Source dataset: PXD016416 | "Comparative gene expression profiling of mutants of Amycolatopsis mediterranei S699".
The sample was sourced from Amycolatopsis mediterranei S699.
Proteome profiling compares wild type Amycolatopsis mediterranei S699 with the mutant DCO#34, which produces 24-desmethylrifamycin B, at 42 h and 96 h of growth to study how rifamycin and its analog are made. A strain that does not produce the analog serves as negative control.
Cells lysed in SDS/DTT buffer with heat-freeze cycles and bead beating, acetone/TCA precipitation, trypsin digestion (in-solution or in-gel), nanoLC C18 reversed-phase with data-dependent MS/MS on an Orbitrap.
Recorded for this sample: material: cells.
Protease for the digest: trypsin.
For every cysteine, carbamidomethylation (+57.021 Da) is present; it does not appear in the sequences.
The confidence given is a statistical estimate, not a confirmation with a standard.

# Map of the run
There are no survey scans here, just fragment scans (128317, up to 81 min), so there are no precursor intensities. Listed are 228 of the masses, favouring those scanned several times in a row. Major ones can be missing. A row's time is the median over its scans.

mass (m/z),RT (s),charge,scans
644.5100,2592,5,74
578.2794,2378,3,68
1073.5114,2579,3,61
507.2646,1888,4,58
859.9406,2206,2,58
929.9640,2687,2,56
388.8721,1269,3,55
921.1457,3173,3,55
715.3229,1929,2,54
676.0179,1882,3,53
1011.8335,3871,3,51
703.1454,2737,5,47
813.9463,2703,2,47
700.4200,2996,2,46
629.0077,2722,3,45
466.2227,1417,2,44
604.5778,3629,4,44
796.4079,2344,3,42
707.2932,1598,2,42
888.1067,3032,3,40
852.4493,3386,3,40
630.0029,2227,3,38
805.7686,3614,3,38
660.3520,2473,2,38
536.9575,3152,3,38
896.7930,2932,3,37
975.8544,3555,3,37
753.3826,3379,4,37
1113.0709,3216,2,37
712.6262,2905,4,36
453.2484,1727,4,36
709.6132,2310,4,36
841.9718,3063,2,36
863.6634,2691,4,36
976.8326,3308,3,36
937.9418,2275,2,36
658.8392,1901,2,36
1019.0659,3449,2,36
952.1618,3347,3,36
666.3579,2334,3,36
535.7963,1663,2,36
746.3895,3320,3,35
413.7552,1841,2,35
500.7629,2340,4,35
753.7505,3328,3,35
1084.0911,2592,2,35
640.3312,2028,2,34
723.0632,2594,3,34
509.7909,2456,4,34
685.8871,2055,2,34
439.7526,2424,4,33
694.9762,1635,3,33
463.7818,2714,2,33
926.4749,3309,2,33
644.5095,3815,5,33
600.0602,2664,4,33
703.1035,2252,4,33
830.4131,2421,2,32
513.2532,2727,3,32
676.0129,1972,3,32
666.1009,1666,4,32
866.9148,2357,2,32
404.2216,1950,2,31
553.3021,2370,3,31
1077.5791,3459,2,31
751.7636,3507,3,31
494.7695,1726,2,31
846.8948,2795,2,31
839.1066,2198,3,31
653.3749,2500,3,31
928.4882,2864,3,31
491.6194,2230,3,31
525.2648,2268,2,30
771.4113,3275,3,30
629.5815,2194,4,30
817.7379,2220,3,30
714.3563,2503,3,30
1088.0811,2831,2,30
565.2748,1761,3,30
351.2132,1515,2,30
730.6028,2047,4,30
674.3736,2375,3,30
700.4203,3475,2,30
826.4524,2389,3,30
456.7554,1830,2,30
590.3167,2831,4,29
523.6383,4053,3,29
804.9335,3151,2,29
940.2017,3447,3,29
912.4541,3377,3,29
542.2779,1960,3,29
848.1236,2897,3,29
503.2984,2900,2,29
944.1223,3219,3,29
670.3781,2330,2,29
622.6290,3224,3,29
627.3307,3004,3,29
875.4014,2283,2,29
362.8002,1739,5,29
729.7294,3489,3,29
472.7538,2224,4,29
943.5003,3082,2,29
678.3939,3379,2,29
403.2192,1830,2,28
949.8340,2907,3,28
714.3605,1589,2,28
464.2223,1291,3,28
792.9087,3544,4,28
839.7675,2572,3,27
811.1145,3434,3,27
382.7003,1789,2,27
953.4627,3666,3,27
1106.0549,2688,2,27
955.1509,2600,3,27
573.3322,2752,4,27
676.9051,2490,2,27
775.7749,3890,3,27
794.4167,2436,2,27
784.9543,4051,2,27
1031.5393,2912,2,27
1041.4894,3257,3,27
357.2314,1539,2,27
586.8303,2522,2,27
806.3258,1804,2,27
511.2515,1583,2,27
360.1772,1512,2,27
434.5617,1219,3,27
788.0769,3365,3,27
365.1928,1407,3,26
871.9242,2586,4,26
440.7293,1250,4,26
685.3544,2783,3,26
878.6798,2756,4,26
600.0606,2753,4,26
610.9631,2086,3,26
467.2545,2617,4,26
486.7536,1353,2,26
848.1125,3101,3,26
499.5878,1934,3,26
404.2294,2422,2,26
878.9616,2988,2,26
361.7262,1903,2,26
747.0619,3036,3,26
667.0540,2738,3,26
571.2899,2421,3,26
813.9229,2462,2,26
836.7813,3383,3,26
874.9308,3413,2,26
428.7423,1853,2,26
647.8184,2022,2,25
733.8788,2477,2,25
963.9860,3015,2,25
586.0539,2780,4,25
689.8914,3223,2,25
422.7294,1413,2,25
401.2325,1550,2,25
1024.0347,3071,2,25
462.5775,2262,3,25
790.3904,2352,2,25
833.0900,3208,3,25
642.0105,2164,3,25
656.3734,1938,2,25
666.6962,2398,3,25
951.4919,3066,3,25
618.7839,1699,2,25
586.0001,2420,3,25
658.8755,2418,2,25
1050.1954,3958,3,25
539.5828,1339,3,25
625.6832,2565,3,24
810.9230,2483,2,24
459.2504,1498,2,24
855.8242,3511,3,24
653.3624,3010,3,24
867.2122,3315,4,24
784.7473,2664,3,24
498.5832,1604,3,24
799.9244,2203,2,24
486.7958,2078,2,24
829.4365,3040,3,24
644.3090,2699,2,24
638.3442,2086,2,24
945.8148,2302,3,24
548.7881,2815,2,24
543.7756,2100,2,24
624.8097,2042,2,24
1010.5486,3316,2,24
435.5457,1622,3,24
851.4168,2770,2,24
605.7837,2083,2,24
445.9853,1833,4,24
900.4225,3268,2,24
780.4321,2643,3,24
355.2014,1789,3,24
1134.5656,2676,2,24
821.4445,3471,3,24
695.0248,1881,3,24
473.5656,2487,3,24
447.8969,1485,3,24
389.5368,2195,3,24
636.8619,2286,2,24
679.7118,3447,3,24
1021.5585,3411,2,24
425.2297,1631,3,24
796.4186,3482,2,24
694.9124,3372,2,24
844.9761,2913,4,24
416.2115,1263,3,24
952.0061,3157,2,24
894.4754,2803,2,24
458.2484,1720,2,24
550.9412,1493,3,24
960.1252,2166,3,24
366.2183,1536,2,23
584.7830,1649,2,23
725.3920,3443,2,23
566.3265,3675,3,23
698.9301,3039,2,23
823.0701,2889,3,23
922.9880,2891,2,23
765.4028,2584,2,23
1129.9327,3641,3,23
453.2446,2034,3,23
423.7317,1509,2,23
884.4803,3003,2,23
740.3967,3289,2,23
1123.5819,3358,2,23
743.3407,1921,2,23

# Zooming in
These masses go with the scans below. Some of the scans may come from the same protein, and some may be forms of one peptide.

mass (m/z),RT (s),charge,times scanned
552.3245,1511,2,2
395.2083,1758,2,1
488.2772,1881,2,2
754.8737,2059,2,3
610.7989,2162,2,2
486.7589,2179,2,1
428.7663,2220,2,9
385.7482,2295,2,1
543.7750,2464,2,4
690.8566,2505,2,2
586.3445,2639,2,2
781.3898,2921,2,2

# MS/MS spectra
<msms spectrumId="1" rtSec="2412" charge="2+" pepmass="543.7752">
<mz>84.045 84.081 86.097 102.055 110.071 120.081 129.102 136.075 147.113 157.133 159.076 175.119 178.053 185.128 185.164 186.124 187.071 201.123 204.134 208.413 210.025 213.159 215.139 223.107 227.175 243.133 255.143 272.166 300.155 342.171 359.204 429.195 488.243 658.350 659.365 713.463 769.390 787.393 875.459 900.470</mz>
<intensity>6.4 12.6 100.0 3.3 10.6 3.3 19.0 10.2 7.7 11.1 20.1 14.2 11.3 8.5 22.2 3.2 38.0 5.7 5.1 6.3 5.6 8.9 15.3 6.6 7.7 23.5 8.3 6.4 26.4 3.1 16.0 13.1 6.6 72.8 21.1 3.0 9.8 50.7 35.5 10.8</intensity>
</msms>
Peak labels: 175.119 = y1, 359.204 = y3, 488.243 = y4, 658.350 = y6, 787.393 = y7, 900.470 = y8, 187.071 = b2, 300.155 = b3, 429.195 = b4, 255.143 = y2-NH3, 769.390 = y7-H2O, 159.076 = a2, 157.133 = int AL-CO, 185.128 = int AL, 215.139 = int LE-CO, 243.133 = int LE, 84.045 = Imm-E-H2O, 86.097 = Imm-L/I, 102.055 = Imm-E
Potential peptides:
* DALELGESPR [high]
Protein: Carboxymuconolactone decarboxylase (RAM_08035, A0A9R0NT13)

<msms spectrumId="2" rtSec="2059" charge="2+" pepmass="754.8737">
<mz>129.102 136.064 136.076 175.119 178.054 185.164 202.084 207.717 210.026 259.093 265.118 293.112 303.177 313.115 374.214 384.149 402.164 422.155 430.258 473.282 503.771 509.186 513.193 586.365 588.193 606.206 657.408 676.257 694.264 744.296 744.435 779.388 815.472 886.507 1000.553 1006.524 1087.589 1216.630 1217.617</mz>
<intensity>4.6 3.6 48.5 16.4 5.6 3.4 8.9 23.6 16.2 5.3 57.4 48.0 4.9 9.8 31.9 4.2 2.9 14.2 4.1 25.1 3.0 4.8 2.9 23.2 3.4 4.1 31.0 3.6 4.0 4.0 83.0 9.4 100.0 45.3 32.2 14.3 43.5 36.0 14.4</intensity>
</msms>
Peak labels: 175.119 = y1, 303.177 = y2, 374.214 = y3, 473.282 = y4, 586.365 = y5, 657.408 = y6, 744.435 = y7, 815.472 = y8, 886.507 = y9, 1000.553 = y10, 1087.589 = y11, 1216.630 = y12, 293.112 = b2, 422.155 = b3, 509.186 = b4, 694.264 = b6, 606.206 = b5-NH3, 676.257 = b6-H2O, 265.118 = a2, 202.084 = int SN, 259.093 = int EE, 402.164 = int ESNA, 136.076 = Imm-Y
Potential peptides:
* YEESNAASAIVAQR [high]
Protein: GCN5-related N-acetyltransferase (RAM_04740, A0A9R0NRS7)

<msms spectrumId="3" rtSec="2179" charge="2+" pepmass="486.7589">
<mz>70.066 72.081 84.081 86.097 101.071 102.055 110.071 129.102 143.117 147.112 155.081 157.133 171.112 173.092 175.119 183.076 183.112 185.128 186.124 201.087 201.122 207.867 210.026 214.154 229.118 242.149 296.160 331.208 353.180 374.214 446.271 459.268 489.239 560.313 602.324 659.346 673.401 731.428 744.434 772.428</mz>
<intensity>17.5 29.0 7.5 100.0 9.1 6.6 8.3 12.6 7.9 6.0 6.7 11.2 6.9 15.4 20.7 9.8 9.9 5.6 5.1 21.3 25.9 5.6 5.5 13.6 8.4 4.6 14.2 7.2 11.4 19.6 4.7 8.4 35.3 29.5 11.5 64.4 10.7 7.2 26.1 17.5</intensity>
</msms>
Peak labels: 175.119 = y1, 374.214 = y3, 489.239 = y4, 602.324 = y5, 659.346 = y6, 772.428 = y7, 201.087 = b2, 183.076 = b2-H2O, 296.160 = b3-H2O, 353.180 = b4-H2O, 102.055 = a1, 173.092 = a2, 143.117 = int LG-CO, 157.133 = int AL-CO, 171.112 = int LG, 185.128 = int AL, 201.122 = int LD-CO, 229.118 = int LD, 242.149 = int ALG, 86.097 = Imm-L/I, 101.071 = Imm-Q
Potential peptides:
* EALGLDAQR [high]
Protein: Zn-ribbon protein (RAM_05955, A0A9R0NS90)

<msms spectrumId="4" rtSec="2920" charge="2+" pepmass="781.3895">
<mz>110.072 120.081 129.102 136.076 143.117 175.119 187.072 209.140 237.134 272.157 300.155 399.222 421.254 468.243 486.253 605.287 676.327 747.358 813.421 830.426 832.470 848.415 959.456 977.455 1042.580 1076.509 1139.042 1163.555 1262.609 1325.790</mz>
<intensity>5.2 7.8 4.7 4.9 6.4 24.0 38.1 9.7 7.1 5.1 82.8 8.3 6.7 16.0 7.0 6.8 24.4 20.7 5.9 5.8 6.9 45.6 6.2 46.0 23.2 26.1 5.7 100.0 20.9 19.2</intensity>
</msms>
Peak labels: 175.119 = y1, 605.287 = y5, 676.327 = y6, 747.358 = y7, 848.415 = y8, 977.455 = y9, 1076.509 = y10, 1163.555 = y11, 1262.609 = y12, 187.072 = b2, 300.155 = b3, 399.222 = b4, 486.253 = b5, 959.456 = y9-H2O, 468.243 = b5-H2O, 272.157 = a3
Potential peptides:
* DALVSVETAASDLDR [high]
Protein: Zn-ribbon protein (RAM_05955, A0A9R0NS90)

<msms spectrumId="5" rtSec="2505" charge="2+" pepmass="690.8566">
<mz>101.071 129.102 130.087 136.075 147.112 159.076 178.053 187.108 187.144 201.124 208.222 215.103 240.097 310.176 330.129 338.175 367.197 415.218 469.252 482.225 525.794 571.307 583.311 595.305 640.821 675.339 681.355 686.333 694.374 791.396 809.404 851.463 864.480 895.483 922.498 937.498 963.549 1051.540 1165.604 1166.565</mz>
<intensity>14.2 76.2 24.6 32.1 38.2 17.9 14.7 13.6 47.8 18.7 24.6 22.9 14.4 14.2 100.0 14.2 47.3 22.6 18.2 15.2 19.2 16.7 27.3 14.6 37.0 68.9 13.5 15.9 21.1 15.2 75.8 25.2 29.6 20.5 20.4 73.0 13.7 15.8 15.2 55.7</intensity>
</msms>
Peak labels: 147.112 = y1, 310.176 = y2, 367.197 = y3, 482.225 = y4, 595.305 = y5, 694.374 = y6, 809.404 = y7, 937.498 = y8, 469.252 = y8++, 525.794 = y9++, 1165.604 = y10, 583.311 = y10++, 640.821 = y11++, 215.103 = b2, 330.129 = b3, 571.307 = b5, 686.333 = b6, 129.102 = y1-H2O, 130.087 = y1-NH3, 791.396 = y7-H2O, 187.108 = a2, 681.355 = precursor-H2O++, 136.075 = Imm-Y
Potential peptides:
* VDDIKDVLDGYK via the M+1 peak [fairly high]
Protein: ABC transporter substrate-binding protein (RAM_04365, A0A9R0NRM1)

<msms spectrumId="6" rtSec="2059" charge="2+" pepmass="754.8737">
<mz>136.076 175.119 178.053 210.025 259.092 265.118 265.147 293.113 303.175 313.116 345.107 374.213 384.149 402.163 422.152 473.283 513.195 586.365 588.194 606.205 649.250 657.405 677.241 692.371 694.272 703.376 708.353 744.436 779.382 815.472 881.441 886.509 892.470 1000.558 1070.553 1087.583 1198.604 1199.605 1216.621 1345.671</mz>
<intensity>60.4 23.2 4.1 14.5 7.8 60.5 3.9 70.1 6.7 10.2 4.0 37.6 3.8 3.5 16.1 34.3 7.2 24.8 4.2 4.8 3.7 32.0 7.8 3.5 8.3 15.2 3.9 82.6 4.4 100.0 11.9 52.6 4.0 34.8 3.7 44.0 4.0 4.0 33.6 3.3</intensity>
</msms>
The same precursor as scan 2 and at about the same time. The peaks in common include scan 2's y5, y6, y7, y8, y9, y10, y11 and y12.
Peak labels: 175.119 = y1, 303.175 = y2, 374.213 = y3, 473.283 = y4, 586.365 = y5, 657.405 = y6, 744.436 = y7, 815.472 = y8, 886.509 = y9, 1000.558 = y10, 1087.583 = y11, 1216.621 = y12, 1345.671 = y13, 293.113 = b2, 422.152 = b3, 694.272 = b6, 1070.553 = y11-NH3, 1198.604 = y12-H2O, 1199.605 = y12-NH3, 606.205 = b5-NH3, 677.241 = b6-NH3, 265.118 = a2, 259.092 = int EE, 402.163 = int ESNA, 136.076 = Imm-Y
Potential peptides:
* YEESNAASAIVAQR [high]
Protein: GCN5-related N-acetyltransferase (RAM_04740, A0A9R0NRS7)

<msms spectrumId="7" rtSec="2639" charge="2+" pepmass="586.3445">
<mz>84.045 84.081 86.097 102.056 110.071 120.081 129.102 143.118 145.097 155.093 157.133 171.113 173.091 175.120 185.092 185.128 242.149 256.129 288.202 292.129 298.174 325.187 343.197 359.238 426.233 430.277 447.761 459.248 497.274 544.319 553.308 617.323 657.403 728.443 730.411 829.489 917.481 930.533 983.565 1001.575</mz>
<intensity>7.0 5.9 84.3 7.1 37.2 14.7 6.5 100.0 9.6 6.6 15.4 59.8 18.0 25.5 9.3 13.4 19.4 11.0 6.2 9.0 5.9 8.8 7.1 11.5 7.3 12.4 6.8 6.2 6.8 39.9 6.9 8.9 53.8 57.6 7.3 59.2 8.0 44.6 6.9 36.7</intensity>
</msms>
Peak labels: 175.120 = y1, 288.202 = y2, 359.238 = y3, 430.277 = y4, 544.319 = y5, 657.403 = y6, 728.443 = y7, 829.489 = y8, 930.533 = y9, 1001.575 = y10, 171.113 = b2, 242.149 = b3, 343.197 = b4, 983.565 = y10-H2O, 325.187 = b4-H2O, 426.233 = b5-H2O, 497.274 = b6-H2O, 143.118 = a2, 145.097 = int AT-CO, 157.133 = int IA-CO, 173.091 = int AT, 185.128 = int IA, 86.097 = Imm-L/I
Potential peptides:
* GIATTALNAALR [high]
Protein: GCN5-related N-acetyltransferase (RAM_04740, A0A9R0NRS7)

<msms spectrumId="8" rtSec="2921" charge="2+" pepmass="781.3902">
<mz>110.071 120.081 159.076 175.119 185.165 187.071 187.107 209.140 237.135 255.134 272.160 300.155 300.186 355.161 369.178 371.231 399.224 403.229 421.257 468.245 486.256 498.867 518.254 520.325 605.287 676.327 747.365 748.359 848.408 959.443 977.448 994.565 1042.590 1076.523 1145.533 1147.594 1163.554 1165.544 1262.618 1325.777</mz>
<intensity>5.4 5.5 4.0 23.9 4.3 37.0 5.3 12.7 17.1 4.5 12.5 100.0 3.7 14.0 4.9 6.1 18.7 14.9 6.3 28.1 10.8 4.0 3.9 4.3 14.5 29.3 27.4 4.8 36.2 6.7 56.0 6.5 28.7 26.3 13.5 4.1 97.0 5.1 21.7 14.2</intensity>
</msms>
Same precursor as scan 4 and at about the same time. Shared peaks include that scan's y5, y6, y7, y8, y9, y10, y11 and y12.
Peak labels: 175.119 = y1, 403.229 = y3, 518.254 = y4, 605.287 = y5, 676.327 = y6, 747.365 = y7, 848.408 = y8, 977.448 = y9, 1076.523 = y10, 1163.554 = y11, 1262.618 = y12, 187.071 = b2, 300.155 = b3, 399.224 = b4, 486.256 = b5, 959.443 = y9-H2O, 1145.533 = y11-H2O, 468.245 = b5-H2O, 159.076 = a2, 272.160 = a3, 371.231 = a4, 187.107 = int VS
Potential peptides:
* DALVSVETAASDLDR [high]
Protein: Zn-ribbon protein (RAM_05955, A0A9R0NS90)

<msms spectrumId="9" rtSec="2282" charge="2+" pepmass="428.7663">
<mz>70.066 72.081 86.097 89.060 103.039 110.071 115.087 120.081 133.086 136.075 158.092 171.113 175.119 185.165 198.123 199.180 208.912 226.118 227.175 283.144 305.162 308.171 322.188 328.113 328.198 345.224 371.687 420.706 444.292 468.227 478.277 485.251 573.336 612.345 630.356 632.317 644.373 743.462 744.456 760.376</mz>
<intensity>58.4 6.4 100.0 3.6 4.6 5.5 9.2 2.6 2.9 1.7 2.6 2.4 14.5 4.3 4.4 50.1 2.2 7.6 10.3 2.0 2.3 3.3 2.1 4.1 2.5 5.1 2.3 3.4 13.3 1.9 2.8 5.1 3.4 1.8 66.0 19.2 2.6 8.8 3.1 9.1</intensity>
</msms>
Peak labels: 175.119 = y1, 345.224 = y3, 444.292 = y4, 573.336 = y5, 630.356 = y6, 227.175 = b2, 158.092 = y1-NH3, 328.198 = y3-NH3, 612.345 = y6-H2O, 199.180 = a2, 171.113 = int LG, 72.081 = Imm-V, 86.097 = Imm-L/I
Potential peptides:
* LLGEVGLR [high]
Protein: GCN5-related N-acetyltransferase (RAM_04740, A0A9R0NRS7)

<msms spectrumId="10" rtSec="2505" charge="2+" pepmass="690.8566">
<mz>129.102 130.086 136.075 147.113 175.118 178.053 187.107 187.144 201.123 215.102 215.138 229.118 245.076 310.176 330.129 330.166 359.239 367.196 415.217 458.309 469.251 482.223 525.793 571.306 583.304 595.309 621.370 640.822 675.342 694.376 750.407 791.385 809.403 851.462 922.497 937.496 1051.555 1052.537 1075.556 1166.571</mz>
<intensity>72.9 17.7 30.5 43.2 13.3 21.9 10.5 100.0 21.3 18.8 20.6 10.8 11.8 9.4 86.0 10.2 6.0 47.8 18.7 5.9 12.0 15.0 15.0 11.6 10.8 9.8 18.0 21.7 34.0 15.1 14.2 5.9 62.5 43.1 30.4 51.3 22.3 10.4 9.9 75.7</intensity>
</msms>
Peak labels: 175.118 = y1, 359.239 = y3, 458.309 = y4, 621.370 = y5, 750.407 = y6, 851.462 = y7, 922.497 = y8, 1051.555 = y9, 1166.571 = y10, 215.138 = b2, 330.166 = b3, 367.196 = y6-NH3++, 187.144 = a2, 201.123 = int LD-CO, 229.118 = int LD, 245.076 = int DE, 136.075 = Imm-Y
Potential peptides:
* TLDEATEYVALR [high]
Protein: GCN5-related N-acetyltransferase (RAM_04740, A0A9R0NRS7)
Likely also present: VDDIKDVLDGYK/2 at m/z 690.36, with 147.113 = y1, 215.102 = b2, 310.176 = y2, 330.129 = b3, 482.223 = y4, 571.306 = b5, 595.309 = y5, 694.376 = y6, 809.403 = y7, 937.496 = y8

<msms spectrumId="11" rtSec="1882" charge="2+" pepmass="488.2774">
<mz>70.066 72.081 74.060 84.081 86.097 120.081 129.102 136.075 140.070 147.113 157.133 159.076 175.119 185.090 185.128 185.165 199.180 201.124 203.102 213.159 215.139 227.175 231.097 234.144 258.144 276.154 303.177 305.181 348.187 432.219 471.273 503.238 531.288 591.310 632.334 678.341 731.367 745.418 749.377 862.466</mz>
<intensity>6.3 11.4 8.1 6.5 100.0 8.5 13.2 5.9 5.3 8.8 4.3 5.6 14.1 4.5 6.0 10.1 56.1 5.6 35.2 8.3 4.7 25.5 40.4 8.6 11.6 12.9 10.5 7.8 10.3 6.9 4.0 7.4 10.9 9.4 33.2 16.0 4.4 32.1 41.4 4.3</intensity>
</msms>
Peak labels: 147.113 = y1, 234.144 = y2, 348.187 = y3, 591.310 = y6, 678.341 = y7, 749.377 = y8, 862.466 = y9, 227.175 = b2, 129.102 = y1-H2O, 731.367 = y8-H2O, 199.180 = a2, 157.133 = int LA-CO, 159.076 = int AS, 185.128 = int LA, 72.081 = Imm-V, 84.081 = Imm-K-NH3, 86.097 = Imm-L/I
Potential peptides:
* LLASGSVNSK [high]
Protein: Zn-ribbon protein (RAM_05955, A0A9R0NS90)
Likely also present: TEITVEQR/2 at m/z 488.26, with 175.119 = y1, 231.097 = b2, 303.177 = y2, 432.219 = y3, 531.288 = y4, 632.334 = y5, 745.418 = y6

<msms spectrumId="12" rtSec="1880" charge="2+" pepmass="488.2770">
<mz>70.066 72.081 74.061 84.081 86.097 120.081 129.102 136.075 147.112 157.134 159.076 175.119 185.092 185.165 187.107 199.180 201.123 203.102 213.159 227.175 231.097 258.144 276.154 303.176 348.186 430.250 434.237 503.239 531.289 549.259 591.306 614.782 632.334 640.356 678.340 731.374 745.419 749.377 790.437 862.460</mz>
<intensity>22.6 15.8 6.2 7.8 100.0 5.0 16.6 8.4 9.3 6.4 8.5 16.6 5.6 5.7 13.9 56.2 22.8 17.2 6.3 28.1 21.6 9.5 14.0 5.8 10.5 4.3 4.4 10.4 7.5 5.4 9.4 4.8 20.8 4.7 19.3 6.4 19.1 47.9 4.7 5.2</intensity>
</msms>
Same precursor as scan 11 and at about the same time. The peaks in common include scan 11's b2, y1, y3, y6, y7, y8 and y9.
Peak labels: 147.112 = y1, 348.186 = y3, 591.306 = y6, 678.340 = y7, 749.377 = y8, 862.460 = y9, 227.175 = b2, 129.102 = y1-H2O, 731.374 = y8-H2O, 199.180 = a2, 159.076 = int AS, 187.107 = int SV, 72.081 = Imm-V, 84.081 = Imm-K-NH3, 86.097 = Imm-L/I
Potential peptides:
* LLASGSVNSK [high]
Protein: Zn-ribbon protein (RAM_05955, A0A9R0NS90)

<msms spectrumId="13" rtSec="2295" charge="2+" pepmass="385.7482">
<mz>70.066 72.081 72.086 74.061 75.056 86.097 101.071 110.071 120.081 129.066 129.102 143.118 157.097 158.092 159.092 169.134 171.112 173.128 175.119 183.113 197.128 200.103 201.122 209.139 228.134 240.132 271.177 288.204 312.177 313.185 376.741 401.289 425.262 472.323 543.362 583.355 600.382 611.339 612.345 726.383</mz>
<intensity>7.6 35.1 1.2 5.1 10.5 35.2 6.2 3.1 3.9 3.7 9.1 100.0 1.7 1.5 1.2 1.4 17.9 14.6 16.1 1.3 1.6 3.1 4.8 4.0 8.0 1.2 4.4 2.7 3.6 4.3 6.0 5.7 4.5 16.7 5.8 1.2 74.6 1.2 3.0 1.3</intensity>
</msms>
Peak labels: 175.119 = y1, 288.204 = y2, 401.289 = y3, 472.323 = y4, 543.362 = y5, 600.382 = y6, 171.112 = b2, 228.134 = b3, 158.092 = y1-NH3, 271.177 = y2-NH3, 583.355 = y6-NH3, 143.118 = a2, 376.741 = precursor-H2O++, 101.071 = int GA-CO, 129.066 = int GA, 200.103 = int GAA, 313.185 = int IGAA, 86.097 = Imm-L/I
Potential peptides:
* GIGAALLR [high]
Protein: Zn-ribbon protein (RAM_05955, A0A9R0NS90)

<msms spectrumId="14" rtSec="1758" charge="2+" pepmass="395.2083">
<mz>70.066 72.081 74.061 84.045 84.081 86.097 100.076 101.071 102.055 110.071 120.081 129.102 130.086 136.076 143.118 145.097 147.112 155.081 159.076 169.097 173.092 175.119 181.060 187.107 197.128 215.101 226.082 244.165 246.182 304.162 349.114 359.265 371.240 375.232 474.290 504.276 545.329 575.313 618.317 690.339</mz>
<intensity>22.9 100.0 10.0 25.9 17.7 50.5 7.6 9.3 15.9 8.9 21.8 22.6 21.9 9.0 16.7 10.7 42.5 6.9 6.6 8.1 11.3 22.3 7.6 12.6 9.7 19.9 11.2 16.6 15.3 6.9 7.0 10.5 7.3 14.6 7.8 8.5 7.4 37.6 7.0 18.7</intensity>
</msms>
Peak labels: 175.119 = y1, 375.232 = y3, 504.276 = y4, 575.313 = y5, 690.339 = y6, 215.101 = b2, 187.107 = a2, 72.081 = Imm-V, 84.045 = Imm-E-H2O, 86.097 = Imm-L/I, 102.055 = Imm-E
Potential peptides:
* VDAELSR [high]
Protein: Zn-ribbon protein (RAM_05955, A0A9R0NS90)

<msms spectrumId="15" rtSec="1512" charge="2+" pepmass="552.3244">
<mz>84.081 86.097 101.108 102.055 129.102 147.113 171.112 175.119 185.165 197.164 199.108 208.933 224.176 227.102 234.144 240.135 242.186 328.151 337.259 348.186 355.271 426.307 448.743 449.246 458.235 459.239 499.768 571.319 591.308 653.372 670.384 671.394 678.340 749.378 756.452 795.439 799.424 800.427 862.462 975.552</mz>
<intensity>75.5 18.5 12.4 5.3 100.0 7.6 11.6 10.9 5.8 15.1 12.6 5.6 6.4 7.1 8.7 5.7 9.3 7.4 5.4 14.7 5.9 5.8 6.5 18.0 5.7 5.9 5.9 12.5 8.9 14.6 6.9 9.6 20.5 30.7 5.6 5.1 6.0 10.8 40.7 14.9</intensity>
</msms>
Compared with scan 11, the neutral mass is about 128.09 Da heavier. Recurring here: scan 11's y1, y2, y3, y6, y7, y8 and y9. Shifted by that mass: scan 11's b2 to 355.271 (b3 here).
Peak labels: 147.113 = y1, 234.144 = y2, 348.186 = y3, 591.308 = y6, 678.340 = y7, 749.378 = y8, 862.462 = y9, 975.552 = y10, 242.186 = b2, 355.271 = b3, 426.307 = b4, 756.452 = b8, 129.102 = y1-H2O, 224.176 = b2-H2O, 337.259 = b3-H2O, 101.108 = a1, 84.081 = Imm-K-NH3, 86.097 = Imm-L/I
Potential peptides:
* KLLASGSVNSK [high]
Protein: Zn-ribbon protein (RAM_05955, A0A9R0NS90)

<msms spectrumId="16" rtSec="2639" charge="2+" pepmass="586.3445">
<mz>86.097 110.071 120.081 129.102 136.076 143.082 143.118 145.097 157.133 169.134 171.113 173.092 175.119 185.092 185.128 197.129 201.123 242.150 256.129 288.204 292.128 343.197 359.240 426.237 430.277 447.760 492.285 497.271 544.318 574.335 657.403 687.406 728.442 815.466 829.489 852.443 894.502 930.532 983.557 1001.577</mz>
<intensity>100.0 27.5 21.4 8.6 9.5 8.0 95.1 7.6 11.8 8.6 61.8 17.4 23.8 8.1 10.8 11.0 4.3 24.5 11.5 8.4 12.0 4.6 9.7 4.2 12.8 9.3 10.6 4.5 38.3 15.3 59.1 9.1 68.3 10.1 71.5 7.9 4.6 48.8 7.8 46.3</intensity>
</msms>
The same precursor as scan 7 and at about the same time. Shared peaks include that scan's y3, y4, y5, y6, y7, y8, y9 and y10.
Peak labels: 175.119 = y1, 288.204 = y2, 359.240 = y3, 430.277 = y4, 544.318 = y5, 657.403 = y6, 728.442 = y7, 829.489 = y8, 930.532 = y9, 1001.577 = y10, 171.113 = b2, 242.150 = b3, 343.197 = b4, 983.557 = y10-H2O, 492.285 = y10-H2O++, 426.237 = b5-H2O, 497.271 = b6-H2O, 143.118 = a2, 143.082 = int AA, 145.097 = int AT-CO, 157.133 = int IA-CO, 173.092 = int AT, 185.128 = int IA, 86.097 = Imm-L/I
Potential peptides:
* GIATTALNAALR [high]
Protein: GCN5-related N-acetyltransferase (RAM_04740, A0A9R0NRS7)

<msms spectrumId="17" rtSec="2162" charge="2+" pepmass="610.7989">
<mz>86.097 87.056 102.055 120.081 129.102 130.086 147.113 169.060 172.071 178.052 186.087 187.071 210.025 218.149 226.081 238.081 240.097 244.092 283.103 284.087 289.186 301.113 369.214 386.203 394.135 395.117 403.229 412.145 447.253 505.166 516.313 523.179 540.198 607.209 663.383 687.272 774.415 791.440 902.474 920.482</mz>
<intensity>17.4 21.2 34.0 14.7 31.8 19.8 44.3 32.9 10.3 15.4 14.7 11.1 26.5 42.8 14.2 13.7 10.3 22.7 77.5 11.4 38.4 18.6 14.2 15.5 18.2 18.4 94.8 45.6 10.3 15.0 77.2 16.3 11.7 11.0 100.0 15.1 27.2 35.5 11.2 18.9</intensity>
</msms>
Peak labels: none made
Potential peptides: no reliable match

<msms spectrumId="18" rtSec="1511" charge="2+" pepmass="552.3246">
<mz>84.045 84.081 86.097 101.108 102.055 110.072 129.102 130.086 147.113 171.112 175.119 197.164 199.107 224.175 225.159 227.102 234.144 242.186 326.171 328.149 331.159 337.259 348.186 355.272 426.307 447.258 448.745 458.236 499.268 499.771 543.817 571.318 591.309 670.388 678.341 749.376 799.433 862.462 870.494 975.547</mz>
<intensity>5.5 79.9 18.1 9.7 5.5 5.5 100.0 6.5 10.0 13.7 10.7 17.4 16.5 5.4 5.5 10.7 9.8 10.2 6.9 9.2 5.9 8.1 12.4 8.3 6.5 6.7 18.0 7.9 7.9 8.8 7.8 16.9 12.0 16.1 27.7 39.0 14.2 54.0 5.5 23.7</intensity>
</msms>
Same precursor as scan 15 and at about the same time. Shared peaks include scan 15's y1, y2, y3, y6, y7, y8, y9 and y10.
Peak labels: 147.113 = y1, 234.144 = y2, 348.186 = y3, 447.258 = y4, 591.309 = y6, 678.341 = y7, 749.376 = y8, 862.462 = y9, 975.547 = y10, 242.186 = b2, 355.272 = b3, 426.307 = b4, 870.494 = b9, 129.102 = y1-H2O, 130.086 = y1-NH3, 331.159 = y3-NH3, 224.175 = b2-H2O, 225.159 = b2-NH3, 337.259 = b3-H2O, 101.108 = a1, 543.817 = precursor-NH3++, 84.081 = Imm-K-NH3, 86.097 = Imm-L/I
Potential peptides:
* KLLASGSVNSK [high]
Protein: Zn-ribbon protein (RAM_05955, A0A9R0NS90)

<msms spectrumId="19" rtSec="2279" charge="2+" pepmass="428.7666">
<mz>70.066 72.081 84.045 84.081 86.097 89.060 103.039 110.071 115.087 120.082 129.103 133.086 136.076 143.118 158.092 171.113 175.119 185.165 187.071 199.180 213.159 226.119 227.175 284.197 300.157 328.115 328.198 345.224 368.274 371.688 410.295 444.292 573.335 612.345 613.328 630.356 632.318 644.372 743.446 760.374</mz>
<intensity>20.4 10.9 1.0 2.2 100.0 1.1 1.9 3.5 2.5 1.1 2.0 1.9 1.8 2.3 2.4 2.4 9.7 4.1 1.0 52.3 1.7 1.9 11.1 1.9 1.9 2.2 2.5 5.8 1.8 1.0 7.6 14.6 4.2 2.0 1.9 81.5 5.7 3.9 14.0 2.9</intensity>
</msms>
The same precursor as scan 9 and at about the same time. Recurring here: scan 9's b2, y1, y3, y4, y5 and y6.
Peak labels: 175.119 = y1, 345.224 = y3, 444.292 = y4, 573.335 = y5, 630.356 = y6, 743.446 = y7, 227.175 = b2, 284.197 = b3, 158.092 = y1-NH3, 328.198 = y3-NH3, 612.345 = y6-H2O, 613.328 = y6-NH3, 199.180 = a2, 143.118 = int LG-CO, 171.113 = int LG, 187.071 = int GE, 300.157 = int LGE, 72.081 = Imm-V, 84.045 = Imm-E-H2O, 86.097 = Imm-L/I
Potential peptides:
* LLGEVGLR [high]
Protein: GCN5-related N-acetyltransferase (RAM_04740, A0A9R0NRS7)

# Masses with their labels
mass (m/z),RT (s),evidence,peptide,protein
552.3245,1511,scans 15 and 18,KLLASGSVNSK,Zn-ribbon protein (A0A9R0NS90)
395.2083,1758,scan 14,VDAELSR,Zn-ribbon protein (A0A9R0NS90)
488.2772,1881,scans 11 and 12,LLASGSVNSK,Zn-ribbon protein (A0A9R0NS90)
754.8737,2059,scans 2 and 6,YEESNAASAIVAQR,GCN5-related N-acetyltransferase (A0A9R0NRS7)
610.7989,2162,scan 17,unlabelled,-
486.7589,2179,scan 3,EALGLDAQR,Zn-ribbon protein (A0A9R0NS90)
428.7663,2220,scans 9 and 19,LLGEVGLR,GCN5-related N-acetyltransferase (A0A9R0NRS7)
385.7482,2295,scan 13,GIGAALLR,Zn-ribbon protein (A0A9R0NS90)
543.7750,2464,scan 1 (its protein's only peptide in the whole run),DALELGESPR,Carboxymuconolactone decarboxylase (A0A9R0NT13) (rests on one peptide)
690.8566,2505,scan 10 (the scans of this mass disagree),TLDEATEYVALR,GCN5-related N-acetyltransferase (A0A9R0NRS7)
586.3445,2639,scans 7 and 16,GIATTALNAALR,GCN5-related N-acetyltransferase (A0A9R0NRS7)
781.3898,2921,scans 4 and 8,DALVSVETAASDLDR,Zn-ribbon protein (A0A9R0NS90)

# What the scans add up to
- Scans 2, 6, 7, 9, 10, 16 and 19: 4 peptides of GCN5-related N-acetyltransferase (RAM_04740, A0A9R0NRS7). These scans cover residues 45-56, 78-85, 108-119 and 134-147 of its 173 residues.
- Scans 3, 4, 8, 11, 12, 13, 14, 15 and 18: 6 peptides of Zn-ribbon protein (RAM_05955, A0A9R0NS90). These scans cover residues 17-23, 49-63, 84-94, 125-133 and 193-200 of its 245 residues.